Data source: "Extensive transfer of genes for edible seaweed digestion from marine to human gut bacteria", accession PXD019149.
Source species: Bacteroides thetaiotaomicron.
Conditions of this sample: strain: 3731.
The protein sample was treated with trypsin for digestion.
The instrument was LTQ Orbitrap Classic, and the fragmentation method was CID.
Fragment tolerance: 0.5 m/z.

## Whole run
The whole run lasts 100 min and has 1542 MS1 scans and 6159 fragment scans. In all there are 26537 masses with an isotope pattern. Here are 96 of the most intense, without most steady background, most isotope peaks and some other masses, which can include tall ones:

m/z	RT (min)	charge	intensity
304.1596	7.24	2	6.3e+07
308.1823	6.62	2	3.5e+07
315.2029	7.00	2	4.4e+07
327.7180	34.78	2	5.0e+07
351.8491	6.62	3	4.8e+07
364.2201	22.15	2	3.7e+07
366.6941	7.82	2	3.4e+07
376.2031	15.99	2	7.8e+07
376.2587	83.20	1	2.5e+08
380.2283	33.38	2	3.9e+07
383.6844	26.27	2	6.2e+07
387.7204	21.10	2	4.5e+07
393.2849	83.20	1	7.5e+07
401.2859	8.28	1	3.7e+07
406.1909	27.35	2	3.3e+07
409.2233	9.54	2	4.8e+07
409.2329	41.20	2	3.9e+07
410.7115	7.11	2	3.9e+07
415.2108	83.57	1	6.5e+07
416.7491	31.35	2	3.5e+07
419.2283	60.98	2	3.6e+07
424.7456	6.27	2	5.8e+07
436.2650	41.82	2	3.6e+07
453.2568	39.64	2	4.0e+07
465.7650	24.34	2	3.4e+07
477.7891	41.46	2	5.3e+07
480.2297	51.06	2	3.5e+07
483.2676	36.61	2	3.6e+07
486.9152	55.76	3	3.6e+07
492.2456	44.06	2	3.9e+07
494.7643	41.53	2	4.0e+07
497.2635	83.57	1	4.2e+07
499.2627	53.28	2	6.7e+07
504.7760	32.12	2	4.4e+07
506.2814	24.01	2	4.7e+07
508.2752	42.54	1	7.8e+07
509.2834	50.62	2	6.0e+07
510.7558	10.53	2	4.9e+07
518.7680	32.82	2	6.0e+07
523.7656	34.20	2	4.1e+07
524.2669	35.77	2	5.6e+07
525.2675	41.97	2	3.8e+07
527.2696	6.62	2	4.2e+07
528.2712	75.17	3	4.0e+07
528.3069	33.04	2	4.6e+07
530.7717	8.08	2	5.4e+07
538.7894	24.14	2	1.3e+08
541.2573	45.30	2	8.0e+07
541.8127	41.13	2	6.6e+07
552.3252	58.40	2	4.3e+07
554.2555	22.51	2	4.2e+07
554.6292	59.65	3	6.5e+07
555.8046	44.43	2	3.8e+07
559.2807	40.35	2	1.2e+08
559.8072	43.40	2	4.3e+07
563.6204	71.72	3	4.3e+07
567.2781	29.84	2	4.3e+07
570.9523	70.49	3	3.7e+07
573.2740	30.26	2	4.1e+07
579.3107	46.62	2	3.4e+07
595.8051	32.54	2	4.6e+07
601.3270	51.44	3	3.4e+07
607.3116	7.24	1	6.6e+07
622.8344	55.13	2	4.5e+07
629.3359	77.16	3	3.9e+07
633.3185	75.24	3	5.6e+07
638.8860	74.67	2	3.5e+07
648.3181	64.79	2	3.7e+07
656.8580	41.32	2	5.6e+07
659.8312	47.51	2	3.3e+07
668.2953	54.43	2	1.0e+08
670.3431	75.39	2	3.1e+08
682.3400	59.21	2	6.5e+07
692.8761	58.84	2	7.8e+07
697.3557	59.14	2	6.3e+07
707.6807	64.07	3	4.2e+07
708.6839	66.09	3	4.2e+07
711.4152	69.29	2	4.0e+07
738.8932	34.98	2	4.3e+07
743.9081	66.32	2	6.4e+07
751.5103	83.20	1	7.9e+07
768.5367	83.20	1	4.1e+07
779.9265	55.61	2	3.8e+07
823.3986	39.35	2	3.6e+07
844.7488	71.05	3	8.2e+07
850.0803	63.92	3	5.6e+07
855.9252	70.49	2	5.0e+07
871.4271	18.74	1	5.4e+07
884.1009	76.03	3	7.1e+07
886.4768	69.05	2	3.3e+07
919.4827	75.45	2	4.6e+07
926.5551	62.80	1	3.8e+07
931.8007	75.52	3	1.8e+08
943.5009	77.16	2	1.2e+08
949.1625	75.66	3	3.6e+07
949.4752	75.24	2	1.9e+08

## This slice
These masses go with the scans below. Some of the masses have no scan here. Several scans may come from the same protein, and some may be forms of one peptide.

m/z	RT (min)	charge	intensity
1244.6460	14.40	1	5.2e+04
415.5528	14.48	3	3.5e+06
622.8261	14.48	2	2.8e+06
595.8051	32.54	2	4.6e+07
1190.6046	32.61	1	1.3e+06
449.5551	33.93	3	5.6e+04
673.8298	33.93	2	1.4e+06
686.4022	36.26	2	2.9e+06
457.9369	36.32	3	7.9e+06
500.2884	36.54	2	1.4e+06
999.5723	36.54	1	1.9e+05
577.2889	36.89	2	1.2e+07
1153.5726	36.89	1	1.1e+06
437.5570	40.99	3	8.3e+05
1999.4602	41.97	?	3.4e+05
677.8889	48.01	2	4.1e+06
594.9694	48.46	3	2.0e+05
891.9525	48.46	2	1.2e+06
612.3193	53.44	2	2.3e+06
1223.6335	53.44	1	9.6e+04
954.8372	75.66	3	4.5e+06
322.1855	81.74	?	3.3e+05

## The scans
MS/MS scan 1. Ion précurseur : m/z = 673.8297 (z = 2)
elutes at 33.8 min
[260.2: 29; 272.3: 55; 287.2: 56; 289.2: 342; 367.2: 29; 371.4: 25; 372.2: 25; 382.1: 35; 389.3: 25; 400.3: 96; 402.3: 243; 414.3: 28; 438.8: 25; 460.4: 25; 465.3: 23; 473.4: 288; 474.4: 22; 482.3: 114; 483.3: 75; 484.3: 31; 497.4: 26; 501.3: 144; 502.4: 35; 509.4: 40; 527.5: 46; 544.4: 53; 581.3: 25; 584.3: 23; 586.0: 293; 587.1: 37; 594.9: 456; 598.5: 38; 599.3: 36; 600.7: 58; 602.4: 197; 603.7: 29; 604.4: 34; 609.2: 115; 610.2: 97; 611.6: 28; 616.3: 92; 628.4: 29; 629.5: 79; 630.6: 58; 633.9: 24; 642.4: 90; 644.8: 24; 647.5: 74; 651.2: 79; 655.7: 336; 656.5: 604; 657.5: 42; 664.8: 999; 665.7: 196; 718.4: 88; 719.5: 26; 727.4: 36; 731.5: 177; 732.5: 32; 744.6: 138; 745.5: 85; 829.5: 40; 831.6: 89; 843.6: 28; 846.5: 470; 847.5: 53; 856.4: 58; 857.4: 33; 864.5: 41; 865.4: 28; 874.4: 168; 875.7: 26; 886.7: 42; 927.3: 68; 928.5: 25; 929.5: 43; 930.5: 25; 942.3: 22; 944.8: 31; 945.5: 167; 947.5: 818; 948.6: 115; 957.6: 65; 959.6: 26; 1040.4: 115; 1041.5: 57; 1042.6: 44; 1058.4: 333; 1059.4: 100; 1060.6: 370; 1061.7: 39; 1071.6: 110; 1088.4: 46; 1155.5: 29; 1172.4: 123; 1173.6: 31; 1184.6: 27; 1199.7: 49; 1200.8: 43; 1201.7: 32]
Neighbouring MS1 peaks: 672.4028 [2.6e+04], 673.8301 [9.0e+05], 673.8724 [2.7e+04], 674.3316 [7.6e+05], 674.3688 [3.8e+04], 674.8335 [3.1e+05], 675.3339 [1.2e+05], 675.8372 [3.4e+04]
Ions assigned: 289.2 y2 +NR, 402.3 y3 +L, 473.4 y4 +A, 602.4 y5 +E, 731.5 y6 +E, 846.5 y7 +D, 947.5 y8 +T, 1060.6 y9 +L, 594.9 y10^2 +Q, 287.2 b3 +SAQ, 400.3 b4 +L, 501.3 b5 +T, 616.3 b6 +D, 874.4 b8 +EE, 945.5 b9 +A, 829.5 y7-NH3, 929.5 y8-H2O, 586.0 y10-H2O^2, 727.4 b7-H2O, 856.4 b8-H2O, 1155.5 b11-NH3, 372.2 a4, 664.8 p-H2O^2, 502.4 b5 13C, 732.5 y6 13C, 847.5 y7 13C, 948.6 y8 13C, 1061.7 y9 13C
Leading candidate: SAQLTDEEALNR, 99%

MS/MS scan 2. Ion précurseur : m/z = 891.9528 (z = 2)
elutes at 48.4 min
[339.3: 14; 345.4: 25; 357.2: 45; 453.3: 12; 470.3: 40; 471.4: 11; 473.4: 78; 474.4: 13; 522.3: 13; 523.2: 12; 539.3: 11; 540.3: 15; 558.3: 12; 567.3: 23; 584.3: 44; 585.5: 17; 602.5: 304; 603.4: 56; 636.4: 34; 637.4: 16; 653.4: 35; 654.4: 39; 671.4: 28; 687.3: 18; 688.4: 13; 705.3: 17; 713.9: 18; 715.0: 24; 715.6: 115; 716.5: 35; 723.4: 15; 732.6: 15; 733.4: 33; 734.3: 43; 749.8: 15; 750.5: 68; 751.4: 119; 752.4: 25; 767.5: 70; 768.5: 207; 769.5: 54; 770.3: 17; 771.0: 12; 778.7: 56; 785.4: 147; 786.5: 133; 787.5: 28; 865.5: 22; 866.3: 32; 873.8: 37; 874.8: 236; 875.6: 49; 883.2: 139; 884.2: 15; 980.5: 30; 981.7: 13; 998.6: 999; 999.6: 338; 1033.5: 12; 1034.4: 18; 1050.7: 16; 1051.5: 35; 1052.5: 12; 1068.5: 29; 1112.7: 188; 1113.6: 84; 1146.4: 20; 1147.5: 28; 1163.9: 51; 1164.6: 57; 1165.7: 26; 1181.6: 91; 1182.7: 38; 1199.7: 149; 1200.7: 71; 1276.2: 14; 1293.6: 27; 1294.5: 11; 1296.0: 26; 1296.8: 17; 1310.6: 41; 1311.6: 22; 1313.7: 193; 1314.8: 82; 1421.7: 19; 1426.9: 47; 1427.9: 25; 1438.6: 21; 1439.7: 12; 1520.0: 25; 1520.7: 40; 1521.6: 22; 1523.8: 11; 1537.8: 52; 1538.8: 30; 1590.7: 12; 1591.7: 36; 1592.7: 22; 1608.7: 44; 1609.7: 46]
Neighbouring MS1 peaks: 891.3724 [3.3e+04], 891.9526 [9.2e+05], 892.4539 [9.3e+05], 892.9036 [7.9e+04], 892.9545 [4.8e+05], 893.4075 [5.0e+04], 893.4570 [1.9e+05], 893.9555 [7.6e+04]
Ions assigned: 345.4 y3 +VAR, 473.4 y4 +Q, 602.5 y5 +E, 715.6 y6 +I, 786.5 y7 +A, 998.6 y9 +PD, 1112.7 y10 +N, 1199.7 y11 +S, 1313.7 y12 +N, 1426.9 y13 +L, 357.2 b3 +LNE, 470.3 b4 +L, 584.3 b5 +N, 671.4 b6 +S, 785.4 b7 +N, 1068.5 b10 +PDA, 1181.6 b11 +I, 1310.6 b12 +E, 1438.6 b13 +Q, 1537.8 b14 +V, 1608.7 b15 +A, 567.3 b5-NH3, 653.4 b6-H2O, 654.4 b6-NH3, 767.5 b7-H2O, 865.5 b8-NH3, 1051.5 b10-NH3, 1164.6 b11-NH3, 1293.6 b12-NH3, 1520.7 b14-NH3, 768.5 b7-NH3 or y7-H2O, 883.2 p-H2O^2, 471.4 b4 13C, 474.4 y4 13C, 585.5 b5 13C, 603.4 y5 13C, 716.5 y6 13C, 787.5 y7 13C, 999.6 y9 13C, 1052.5 b10-NH3 13C, 1113.6 y10 13C, 1165.7 b11-NH3 13C, 1200.7 y11 13C, 1294.5 b12-NH3 13C, 1311.6 b12 13C, 1314.8 y12 13C, 1427.9 y13 13C, 1439.7 b13 13C, 1521.6 b14-NH3 13C, 1609.7 b15 13C
Leading candidate: LNELNSNPDAIEQVAR, 99%

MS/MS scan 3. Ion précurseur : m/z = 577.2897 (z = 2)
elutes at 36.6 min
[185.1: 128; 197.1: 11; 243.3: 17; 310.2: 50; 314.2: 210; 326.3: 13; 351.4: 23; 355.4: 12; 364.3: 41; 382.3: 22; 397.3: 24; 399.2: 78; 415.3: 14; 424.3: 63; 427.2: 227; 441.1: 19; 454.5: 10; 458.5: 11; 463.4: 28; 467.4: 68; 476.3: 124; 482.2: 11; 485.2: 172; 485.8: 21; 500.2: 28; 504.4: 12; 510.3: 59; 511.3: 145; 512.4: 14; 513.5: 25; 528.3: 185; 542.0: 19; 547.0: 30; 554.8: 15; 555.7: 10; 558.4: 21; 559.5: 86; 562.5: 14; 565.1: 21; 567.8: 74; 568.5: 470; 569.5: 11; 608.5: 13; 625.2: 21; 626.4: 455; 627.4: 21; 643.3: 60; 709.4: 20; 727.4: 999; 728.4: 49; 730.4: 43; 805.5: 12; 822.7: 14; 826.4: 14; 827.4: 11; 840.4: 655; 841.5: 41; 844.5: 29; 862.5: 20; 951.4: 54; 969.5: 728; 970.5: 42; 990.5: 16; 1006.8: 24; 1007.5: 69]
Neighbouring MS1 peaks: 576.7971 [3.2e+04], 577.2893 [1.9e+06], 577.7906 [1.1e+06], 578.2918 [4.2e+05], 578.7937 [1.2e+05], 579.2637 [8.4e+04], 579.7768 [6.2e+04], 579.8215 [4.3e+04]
Ions assigned: 310.2 y2 +YK, 424.3 y3 +N, 511.3 y4 +S, 626.4 y5 +D, 727.4 y6 +T, 364.3 y6^2, 840.4 y7 +I, 969.5 y8 +E, 485.2 y8^2, 185.1 b2 +AL, 314.2 b3 +E, 427.2 b4 +I, 528.3 b5 +T, 643.3 b6 +D, 730.4 b7 +S, 844.5 b8 +N, 1007.5 b9 +Y, 709.4 y6-H2O, 951.4 y8-H2O, 476.3 y8-H2O^2, 510.3 b5-H2O, 399.2 a4, 568.5 p-H2O^2, 512.4 y4 13C, 627.4 y5 13C, 728.4 y6 13C, 841.5 y7 13C, 970.5 y8 13C
Leading candidate: ALEITDSNYK, 99%

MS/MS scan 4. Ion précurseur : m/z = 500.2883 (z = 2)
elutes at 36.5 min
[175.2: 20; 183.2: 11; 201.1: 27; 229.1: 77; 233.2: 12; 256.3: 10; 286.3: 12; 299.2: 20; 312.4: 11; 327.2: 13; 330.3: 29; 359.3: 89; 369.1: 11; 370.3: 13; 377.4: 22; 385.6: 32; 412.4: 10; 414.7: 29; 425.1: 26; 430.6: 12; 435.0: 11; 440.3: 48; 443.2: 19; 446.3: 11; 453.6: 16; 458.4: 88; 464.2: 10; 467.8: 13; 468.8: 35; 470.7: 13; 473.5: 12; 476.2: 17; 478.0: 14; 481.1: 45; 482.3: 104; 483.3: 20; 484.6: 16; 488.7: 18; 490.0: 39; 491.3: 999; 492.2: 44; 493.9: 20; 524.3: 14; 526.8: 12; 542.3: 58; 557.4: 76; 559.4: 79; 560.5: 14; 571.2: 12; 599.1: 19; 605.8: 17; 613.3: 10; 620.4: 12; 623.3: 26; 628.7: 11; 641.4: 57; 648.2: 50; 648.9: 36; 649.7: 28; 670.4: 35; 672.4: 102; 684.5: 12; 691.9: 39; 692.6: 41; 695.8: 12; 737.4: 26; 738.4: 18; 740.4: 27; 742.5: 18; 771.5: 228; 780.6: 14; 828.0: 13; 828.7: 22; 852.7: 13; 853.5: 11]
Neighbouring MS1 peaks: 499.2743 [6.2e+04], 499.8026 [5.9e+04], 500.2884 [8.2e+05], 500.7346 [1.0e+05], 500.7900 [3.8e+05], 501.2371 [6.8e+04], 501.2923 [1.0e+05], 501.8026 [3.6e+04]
Ions assigned: 359.3 y3 +PDK, 458.4 y4 +V, 557.4 y5 +V, 670.4 y6 +L, 771.5 y7 +T, 229.1 b2 +VE, 330.3 b3 +T, 542.3 b5 +LV, 641.4 b6 +V, 440.3 y4-H2O, 623.3 b6-H2O, 201.1 a2, 491.3 p-H2O^2
Leading candidate: VETLVVPDK, 99%

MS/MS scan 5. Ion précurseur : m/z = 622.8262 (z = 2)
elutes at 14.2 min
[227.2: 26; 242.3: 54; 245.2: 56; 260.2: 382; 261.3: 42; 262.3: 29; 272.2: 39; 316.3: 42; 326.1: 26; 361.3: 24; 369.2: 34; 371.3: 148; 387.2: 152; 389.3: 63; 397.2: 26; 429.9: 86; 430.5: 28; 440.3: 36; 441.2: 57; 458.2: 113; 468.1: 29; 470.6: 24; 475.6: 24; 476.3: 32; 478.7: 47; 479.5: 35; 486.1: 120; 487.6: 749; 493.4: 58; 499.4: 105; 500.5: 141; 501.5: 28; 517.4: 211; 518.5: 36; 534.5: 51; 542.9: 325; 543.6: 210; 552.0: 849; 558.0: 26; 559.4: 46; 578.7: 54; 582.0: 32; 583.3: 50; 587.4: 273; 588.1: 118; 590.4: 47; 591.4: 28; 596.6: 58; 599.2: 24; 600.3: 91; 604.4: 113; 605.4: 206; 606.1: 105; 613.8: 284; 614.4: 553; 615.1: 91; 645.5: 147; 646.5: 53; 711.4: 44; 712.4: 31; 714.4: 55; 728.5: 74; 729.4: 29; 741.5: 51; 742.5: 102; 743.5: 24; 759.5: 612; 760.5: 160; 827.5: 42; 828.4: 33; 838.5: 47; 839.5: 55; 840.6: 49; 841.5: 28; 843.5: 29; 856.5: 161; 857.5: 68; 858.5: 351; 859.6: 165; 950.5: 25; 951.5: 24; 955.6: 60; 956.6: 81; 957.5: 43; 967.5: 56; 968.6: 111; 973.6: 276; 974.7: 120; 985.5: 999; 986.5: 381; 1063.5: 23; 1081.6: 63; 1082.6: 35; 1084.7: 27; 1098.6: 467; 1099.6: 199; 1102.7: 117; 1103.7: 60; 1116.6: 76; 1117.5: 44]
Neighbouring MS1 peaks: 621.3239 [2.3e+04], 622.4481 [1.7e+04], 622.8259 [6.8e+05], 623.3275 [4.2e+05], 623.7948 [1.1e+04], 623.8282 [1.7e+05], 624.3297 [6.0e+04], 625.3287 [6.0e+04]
Ions assigned: 260.2 y2 +LK, 389.3 y3 +E, 517.4 y4 +Q, 645.5 y5 +K, 759.5 y6 +N, 858.5 y7 +V, 429.9 y7^2, 973.6 y8 +D, 487.6 y8^2, 1102.7 y9 +E, 552.0 y9^2, 587.4 y10^2 +A, 272.2 b3 +AAE, 387.2 b4 +D, 486.1 b5 +V, 600.3 b6 +N, 728.5 b7 +K, 856.5 b8 +Q, 985.5 b9 +E, 1098.6 b10 +L, 242.3 y2-H2O, 499.4 y4-H2O, 741.5 y6-H2O, 742.5 y6-NH3, 955.6 y8-H2O, 956.6 y8-NH3, 1084.7 y9-H2O, 369.2 b4-H2O, 583.3 b6-NH3, 711.4 b7-NH3, 838.5 b8-H2O, 839.5 b8-NH3, 967.5 b9-H2O, 1081.6 b10-NH3, 371.3 y3-H2O or y6-H2O^2, 613.8 p-H2O^2, 518.5 y4 13C, 646.5 y5 13C, 729.4 b7 13C, 743.5 y6-NH3 13C, 760.5 y6 13C, 857.5 b8 13C, 859.6 y7 13C, 974.7 y8 13C, 986.5 b9 13C, 1082.6 b10-NH3 13C, 1099.6 b10 13C, 1103.7 y9 13C
Leading candidate: AAEDVNKQELK, 99%

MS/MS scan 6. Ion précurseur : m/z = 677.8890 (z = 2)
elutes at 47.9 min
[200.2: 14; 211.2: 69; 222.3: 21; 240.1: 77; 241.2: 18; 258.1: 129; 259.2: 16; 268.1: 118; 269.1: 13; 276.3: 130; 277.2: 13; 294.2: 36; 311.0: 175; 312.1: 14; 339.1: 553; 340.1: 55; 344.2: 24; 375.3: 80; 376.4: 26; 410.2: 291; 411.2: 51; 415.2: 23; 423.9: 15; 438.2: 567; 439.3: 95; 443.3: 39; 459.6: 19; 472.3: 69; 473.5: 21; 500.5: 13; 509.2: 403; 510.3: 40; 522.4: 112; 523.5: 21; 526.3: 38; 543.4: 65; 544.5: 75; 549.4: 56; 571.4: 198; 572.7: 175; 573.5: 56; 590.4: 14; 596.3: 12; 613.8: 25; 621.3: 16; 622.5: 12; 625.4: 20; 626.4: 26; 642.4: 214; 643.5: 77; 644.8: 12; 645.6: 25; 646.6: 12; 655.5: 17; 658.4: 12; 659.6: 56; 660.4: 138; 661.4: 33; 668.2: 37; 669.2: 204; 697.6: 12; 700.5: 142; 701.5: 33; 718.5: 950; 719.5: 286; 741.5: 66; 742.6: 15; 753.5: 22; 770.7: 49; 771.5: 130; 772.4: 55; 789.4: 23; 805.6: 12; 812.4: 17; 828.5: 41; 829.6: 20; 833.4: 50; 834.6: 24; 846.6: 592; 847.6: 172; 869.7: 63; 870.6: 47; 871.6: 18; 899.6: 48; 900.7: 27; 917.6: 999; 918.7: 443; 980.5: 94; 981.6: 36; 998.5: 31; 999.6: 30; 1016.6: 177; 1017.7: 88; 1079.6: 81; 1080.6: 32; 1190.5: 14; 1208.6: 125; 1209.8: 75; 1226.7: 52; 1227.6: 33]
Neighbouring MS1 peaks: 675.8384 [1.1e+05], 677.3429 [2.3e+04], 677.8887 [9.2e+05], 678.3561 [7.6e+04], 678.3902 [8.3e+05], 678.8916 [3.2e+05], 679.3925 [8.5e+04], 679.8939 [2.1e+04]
Ions assigned: 276.3 y2 +EK, 375.3 y3 +V, 522.4 y4 +F, 718.5 y6 +PV, 846.6 y7 +K, 917.6 y8 +A, 1016.6 y9 +V, 544.5 y10^2 +A, 211.2 b2 +[-17.0265]-QV, 268.1 b3 +G, 339.1 b4 +A, 438.2 b5 +V, 833.4 b9, 980.5 b10 +F, 1079.6 b11 +V, 1208.6 b12 +E, 258.1 y2-H2O, 700.5 y6-H2O, 828.5 y7-H2O, 899.6 y8-H2O, 998.5 y9-H2O, 1226.7 y12-NH3, 240.1 a3, 410.2 a5, 509.2 b6 or y9^2, 669.2 p-H2O^2, 376.4 y3 13C, 439.3 b5 13C, 523.5 y4 13C, 719.5 y6 13C, 834.6 b9 13C, 847.6 y7 13C, 900.7 y8-H2O 13C, 918.7 y8 13C, 981.6 b10 13C, 1017.7 y9 13C, 1080.6 b11 13C, 1209.8 b12 13C, 1227.6 y12-NH3 13C
Leading candidate: [-17.0265]-QVGAVAKPVFVEK, 99%

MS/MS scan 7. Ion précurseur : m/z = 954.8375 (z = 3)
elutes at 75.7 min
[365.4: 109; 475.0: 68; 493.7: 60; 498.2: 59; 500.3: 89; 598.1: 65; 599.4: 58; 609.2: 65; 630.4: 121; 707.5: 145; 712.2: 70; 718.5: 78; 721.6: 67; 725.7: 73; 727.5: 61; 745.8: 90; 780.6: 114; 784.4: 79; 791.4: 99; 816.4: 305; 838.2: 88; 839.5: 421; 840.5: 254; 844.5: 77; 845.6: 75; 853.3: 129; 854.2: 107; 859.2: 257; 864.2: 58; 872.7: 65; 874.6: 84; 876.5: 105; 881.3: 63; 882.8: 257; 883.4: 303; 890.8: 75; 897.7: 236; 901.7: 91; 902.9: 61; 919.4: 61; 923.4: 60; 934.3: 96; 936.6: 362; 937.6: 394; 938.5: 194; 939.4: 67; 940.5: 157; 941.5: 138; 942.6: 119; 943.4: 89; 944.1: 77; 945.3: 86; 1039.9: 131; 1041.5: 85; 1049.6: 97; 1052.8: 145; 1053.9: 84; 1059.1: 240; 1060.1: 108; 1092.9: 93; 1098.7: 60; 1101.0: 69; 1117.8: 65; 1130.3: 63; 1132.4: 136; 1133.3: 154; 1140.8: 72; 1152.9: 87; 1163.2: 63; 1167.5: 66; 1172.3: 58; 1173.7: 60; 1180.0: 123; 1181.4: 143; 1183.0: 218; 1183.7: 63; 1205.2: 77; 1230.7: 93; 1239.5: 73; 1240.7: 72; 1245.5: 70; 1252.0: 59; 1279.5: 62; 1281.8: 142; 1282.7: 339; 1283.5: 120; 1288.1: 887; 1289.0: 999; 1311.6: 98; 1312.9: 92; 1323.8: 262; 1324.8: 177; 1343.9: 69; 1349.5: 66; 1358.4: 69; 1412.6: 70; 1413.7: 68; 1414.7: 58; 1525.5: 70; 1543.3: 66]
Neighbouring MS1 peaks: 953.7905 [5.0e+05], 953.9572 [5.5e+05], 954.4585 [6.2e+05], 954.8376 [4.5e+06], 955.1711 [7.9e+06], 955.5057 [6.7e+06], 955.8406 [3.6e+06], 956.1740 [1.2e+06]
Ions assigned: 500.3 y4, 599.4 y5 +V, 707.5 y12^2, 897.7 y16^2, 1059.1 y19^2 +PLL, 1183.0 y21^2 +TF, 1288.1 y23^2 +PI, 859.2 y23^3, 1323.8 y24^2 +A, 1311.6 b13, 727.5 b7-H2O, 937.6 b9-H2O, 780.6 b15-H2O^2, 1132.4 b21^2 or y20^2
Leading candidate: SQAPITFPLLGGEHEIEVQTN[+0.9840]VPLDR as its M+1 isotope, 65%; alternatively SQAPITFPLLGGEHEIEVQ[+0.9840]TNVPLDR as its M+1 isotope, 20%

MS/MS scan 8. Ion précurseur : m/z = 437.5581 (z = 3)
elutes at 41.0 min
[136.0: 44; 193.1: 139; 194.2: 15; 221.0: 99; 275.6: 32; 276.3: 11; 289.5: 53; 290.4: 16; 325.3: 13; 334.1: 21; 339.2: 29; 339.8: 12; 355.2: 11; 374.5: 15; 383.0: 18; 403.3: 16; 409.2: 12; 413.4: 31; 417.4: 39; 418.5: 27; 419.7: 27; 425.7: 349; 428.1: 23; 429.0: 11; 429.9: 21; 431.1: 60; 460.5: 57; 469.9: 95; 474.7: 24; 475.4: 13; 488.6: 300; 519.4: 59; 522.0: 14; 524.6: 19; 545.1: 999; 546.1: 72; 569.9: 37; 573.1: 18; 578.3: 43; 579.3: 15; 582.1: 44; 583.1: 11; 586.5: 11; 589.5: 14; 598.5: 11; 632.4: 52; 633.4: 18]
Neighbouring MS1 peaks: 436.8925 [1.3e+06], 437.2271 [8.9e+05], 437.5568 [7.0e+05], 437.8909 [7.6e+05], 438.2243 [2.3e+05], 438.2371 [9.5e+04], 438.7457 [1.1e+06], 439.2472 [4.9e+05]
Ions assigned: 519.4 y4, 488.6 y8^2, 545.1 y9^2 +I, 221.0 b2 +GY, 460.5 b8^2, 582.1 b10^2 +DK, 193.1 a2
Leading candidate: GYIVEIDEDKK as its M+2 isotope, 65%

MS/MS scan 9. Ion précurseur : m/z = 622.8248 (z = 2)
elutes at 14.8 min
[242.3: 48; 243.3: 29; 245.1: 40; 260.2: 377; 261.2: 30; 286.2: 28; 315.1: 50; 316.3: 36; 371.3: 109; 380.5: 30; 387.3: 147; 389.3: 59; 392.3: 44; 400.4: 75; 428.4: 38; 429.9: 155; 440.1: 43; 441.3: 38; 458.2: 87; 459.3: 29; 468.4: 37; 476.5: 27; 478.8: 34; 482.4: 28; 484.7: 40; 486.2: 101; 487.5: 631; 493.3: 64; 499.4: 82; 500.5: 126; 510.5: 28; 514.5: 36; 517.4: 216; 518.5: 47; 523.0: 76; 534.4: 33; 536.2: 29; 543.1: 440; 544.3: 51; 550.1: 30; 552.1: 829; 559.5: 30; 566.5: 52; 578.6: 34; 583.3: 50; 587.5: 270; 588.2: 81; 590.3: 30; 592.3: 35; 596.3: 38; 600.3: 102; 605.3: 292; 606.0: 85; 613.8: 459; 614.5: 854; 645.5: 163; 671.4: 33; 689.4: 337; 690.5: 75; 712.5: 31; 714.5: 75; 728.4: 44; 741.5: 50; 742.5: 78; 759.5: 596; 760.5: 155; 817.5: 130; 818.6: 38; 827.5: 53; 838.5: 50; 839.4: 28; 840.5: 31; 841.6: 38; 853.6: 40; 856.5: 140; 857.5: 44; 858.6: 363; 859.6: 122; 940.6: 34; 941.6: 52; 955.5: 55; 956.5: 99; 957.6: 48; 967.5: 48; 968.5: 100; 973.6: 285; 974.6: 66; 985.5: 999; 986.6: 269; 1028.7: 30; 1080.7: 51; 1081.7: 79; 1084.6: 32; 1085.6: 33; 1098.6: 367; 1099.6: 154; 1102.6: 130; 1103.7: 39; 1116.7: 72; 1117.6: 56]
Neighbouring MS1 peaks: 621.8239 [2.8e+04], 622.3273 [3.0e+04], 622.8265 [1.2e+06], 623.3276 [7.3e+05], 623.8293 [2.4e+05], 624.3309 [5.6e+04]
The same precursor as scan 5. Recurring here: scan 5's y6, y7, y7^2, y8, y8^2, y9, y9^2 and y10^2.
Ions assigned: 260.2 y2 +LK, 389.3 y3 +E, 517.4 y4 +Q, 645.5 y5 +K, 759.5 y6 +N, 858.6 y7 +V, 429.9 y7^2, 973.6 y8 +D, 487.5 y8^2, 1102.6 y9 +E, 552.1 y9^2, 587.5 y10^2 +A, 387.3 b4, 486.2 b5 +V, 600.3 b6 +N, 728.4 b7 +K, 856.5 b8 +Q, 985.5 b9 +E, 1098.6 b10 +L, 499.4 y4-H2O, 741.5 y6-H2O, 840.5 y7-H2O, 956.5 y8-NH3, 1085.6 y9-NH3, 583.3 b6-NH3, 838.5 b8-H2O, 967.5 b9-H2O, 968.5 b9-NH3, 371.3 y3-H2O or y6-H2O^2, 613.8 p-H2O^2, 518.5 y4 13C, 760.5 y6 13C, 857.5 b8 13C, 859.6 y7 13C, 974.6 y8 13C, 986.6 b9 13C, 1099.6 b10 13C, 1103.7 y9 13C
Leading candidate: AAEDVNKQELK, 99%

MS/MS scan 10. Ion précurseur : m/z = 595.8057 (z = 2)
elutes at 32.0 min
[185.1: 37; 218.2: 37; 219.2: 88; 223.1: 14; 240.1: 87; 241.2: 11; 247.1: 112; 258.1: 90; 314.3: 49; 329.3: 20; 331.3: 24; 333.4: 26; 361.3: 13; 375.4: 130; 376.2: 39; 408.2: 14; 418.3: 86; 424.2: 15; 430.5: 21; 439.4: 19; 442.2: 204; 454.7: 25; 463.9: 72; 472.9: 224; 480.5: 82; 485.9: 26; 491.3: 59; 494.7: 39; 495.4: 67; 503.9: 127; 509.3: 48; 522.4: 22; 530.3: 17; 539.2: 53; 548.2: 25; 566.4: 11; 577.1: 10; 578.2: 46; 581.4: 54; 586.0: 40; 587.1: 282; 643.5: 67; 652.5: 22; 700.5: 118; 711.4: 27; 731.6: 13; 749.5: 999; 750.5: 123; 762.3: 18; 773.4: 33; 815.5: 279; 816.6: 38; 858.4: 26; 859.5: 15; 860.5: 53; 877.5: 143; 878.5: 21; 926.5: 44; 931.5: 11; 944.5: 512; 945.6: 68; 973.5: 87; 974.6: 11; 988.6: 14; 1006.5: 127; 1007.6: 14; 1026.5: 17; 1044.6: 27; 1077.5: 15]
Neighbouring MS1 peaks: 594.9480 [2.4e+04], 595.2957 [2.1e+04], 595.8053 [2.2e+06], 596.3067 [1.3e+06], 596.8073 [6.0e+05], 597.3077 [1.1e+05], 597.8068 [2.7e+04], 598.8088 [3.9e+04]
Ions assigned: 218.2 y2 +AK, 333.4 y3 +D, 480.5 y4 +F, 581.4 y5 +T, 652.5 y6 +A, 749.5 y7 +P, 375.4 y7^2, 877.5 y8 +Q, 1006.5 y9 +E, 503.9 y9^2, 185.1 b2 +LA, 314.3 b3 +E, 442.2 b4 +Q, 711.4 b7 +PAT, 858.4 b8 +F, 973.5 b9 +D, 1044.6 b10 +A, 860.5 y8-NH3, 522.4 b5-NH3, 587.1 p-H2O^2, 750.5 y7 13C, 878.5 y8 13C, 974.6 b9 13C, 1007.6 y9 13C
Leading candidate: LAEQPATFDAK, 99%

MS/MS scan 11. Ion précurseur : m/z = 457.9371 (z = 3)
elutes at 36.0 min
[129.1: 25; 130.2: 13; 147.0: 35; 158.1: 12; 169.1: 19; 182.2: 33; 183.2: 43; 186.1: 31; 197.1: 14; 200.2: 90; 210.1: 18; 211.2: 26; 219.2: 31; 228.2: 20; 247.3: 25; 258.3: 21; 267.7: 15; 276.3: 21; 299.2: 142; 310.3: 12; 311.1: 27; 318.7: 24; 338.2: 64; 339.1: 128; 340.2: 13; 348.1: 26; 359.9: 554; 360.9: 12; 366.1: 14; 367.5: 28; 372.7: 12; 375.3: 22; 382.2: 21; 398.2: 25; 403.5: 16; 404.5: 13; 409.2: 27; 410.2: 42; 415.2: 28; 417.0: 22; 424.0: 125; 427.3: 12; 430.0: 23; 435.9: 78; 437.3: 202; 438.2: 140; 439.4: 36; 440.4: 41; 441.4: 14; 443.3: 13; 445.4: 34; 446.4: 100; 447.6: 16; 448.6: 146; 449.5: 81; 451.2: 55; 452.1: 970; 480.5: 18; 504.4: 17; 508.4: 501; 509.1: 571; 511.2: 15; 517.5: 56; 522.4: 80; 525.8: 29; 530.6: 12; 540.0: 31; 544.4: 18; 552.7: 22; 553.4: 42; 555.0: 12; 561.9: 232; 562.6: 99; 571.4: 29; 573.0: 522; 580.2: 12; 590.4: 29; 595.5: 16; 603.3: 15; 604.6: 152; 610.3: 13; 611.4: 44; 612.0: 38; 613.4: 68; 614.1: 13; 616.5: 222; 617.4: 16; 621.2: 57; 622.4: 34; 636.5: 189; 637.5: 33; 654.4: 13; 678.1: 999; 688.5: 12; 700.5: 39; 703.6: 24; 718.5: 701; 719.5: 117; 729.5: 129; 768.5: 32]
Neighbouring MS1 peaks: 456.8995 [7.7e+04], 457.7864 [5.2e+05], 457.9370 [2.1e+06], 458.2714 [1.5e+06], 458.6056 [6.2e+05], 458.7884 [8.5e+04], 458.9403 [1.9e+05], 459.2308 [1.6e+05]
Relative to scan 6, the neutral mass is about 17.03 Da heavier. Shared peaks include that scan's y2, y3, y4 and y6. Moved by the same mass: scan 6's b2 to 228.2.
Ions assigned: 147.0 y1 +K, 276.3 y2 +E, 375.3 y3 +V, 522.4 y4 +F, 621.2 y5 +V, 718.5 y6 +P, 359.9 y6^2, 424.0 y7^2 +K, 509.1 y9^2 +VA, 573.0 y11^2 +GA, 228.2 b2 +QV, 338.2 b4-H2O, 339.1 b4-NH3, 437.3 b5-H2O, 636.5 b7-H2O, 604.6 b12-H2O^2, 200.2 a2, 452.1 p-H2O^3, 637.5 b7-H2O 13C, 719.5 y6 13C
Leading candidate: QVGAVAKPVFVEK, 99%

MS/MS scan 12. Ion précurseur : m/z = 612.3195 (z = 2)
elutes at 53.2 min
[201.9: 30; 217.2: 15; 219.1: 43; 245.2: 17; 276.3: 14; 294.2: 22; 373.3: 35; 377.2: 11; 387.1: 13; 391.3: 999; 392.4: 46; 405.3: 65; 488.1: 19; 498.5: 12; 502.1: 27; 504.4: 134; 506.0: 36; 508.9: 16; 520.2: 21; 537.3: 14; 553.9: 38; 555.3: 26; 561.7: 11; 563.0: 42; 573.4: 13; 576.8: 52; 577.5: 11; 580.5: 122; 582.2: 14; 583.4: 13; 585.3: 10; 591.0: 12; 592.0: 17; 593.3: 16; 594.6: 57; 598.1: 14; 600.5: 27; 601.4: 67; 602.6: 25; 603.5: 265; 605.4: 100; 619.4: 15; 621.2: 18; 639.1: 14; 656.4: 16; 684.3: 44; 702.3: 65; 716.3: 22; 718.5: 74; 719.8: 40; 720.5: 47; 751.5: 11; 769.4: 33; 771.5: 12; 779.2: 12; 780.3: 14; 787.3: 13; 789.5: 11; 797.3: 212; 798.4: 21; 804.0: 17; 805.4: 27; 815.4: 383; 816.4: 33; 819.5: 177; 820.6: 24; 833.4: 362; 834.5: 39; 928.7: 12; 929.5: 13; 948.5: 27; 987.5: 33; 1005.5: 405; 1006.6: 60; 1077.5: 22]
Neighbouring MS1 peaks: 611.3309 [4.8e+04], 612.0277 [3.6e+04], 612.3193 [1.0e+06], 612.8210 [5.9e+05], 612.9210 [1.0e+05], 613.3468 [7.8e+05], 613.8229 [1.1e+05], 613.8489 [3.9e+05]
Ions assigned: 294.2 y2 +FK, 391.3 y3 +P, 504.4 y4 +I, 605.4 y5 +T, 718.5 y6 +I, 819.5 y7 +T, 948.5 y8 +E, 1005.5 y9 +G, 576.8 y10^2 +M[+15.9949], 219.1 b2 +AM[+15.9949], 405.3 b4 +GE, 506.0 b5 +T, 720.5 b7 +IT, 833.4 b8 +I, 1077.5 b10 +PF, 373.3 y3-H2O, 987.5 y9-H2O, 601.4 b6-H2O, 702.3 b7-H2O, 815.4 b8-H2O, 805.4 a8, 603.5 p-H2O^2, 392.4 y3 13C, 816.4 b8-H2O 13C, 820.6 y7 13C, 834.5 b8 13C, 1006.6 y9 13C
Leading candidate: AM[+15.9949]GETITIPFK, 99%

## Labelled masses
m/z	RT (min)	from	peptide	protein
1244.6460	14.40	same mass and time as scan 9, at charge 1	AAEDVNKQELK	Discoidin domain-containing protein (A0A943HT52)
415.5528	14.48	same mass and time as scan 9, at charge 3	AAEDVNKQELK	Discoidin domain-containing protein (A0A943HT52)
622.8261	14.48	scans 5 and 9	AAEDVNKQELK	Discoidin domain-containing protein (A0A943HT52)
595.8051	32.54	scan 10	LAEQPATFDAK	Discoidin domain-containing protein (A0A943HT52)
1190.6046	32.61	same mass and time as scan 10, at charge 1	LAEQPATFDAK	Discoidin domain-containing protein (A0A943HT52)
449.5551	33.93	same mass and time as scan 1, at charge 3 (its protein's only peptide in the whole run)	SAQLTDEEALNR	recX (rests on one peptide)
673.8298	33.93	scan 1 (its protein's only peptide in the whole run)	SAQLTDEEALNR	recX (rests on one peptide)
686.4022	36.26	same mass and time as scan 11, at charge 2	QVGAVAKPVFVEK	Thioredoxin (Q8A5L0)
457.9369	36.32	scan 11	QVGAVAKPVFVEK	Thioredoxin (Q8A5L0)
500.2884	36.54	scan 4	VETLVVPDK	Discoidin domain-containing protein (A0A943HT52)
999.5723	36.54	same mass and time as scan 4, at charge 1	VETLVVPDK	Discoidin domain-containing protein (A0A943HT52)
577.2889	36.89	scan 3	ALEITDSNYK	Thioredoxin (Q8A5L0)
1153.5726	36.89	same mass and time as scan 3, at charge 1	ALEITDSNYK	Thioredoxin (Q8A5L0)
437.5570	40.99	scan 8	GYIVEIDEDKK as its M+2 isotope (uncertain)	Discoidin domain-containing protein (A0A943HT52), if the peptide is right
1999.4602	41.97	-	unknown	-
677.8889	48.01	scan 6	[-17.0265]-QVGAVAKPVFVEK	Thioredoxin (Q8A5L0)
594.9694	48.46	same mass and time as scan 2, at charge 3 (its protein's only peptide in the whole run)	LNELNSNPDAIEQVAR	Septum formation initiator (A0A0P0F326) (rests on one peptide)
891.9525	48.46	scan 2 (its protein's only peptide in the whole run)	LNELNSNPDAIEQVAR	Septum formation initiator (A0A0P0F326) (rests on one peptide)
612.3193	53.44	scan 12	AM[+15.9949]GETITIPFK	Discoidin domain-containing protein (A0A943HT52)
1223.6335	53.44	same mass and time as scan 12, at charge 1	AM[+15.9949]GETITIPFK	Discoidin domain-containing protein (A0A943HT52)
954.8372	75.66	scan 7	SQAPITFPLLGGEHEIEVQTN[+0.9840]VPLDR as its M+1 isotope (uncertain)	Discoidin domain-containing protein (A0A943HT52)
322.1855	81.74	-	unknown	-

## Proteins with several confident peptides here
- Scans 3, 6 and 11: 2 peptides of Thioredoxin (BT_2229, Q8A5L0). These scans cover residues 2-11 and 87-99 of its 104 residues.
- Scans 4, 5, 7, 9, 10 and 12: 5 peptides of Discoidin domain-containing protein (KHY35_18850, A0A943HT52). These scans cover residues 35-69, 173-183, 186-196 and 250-260 of its 614 residues. Scan 8 may belong here too.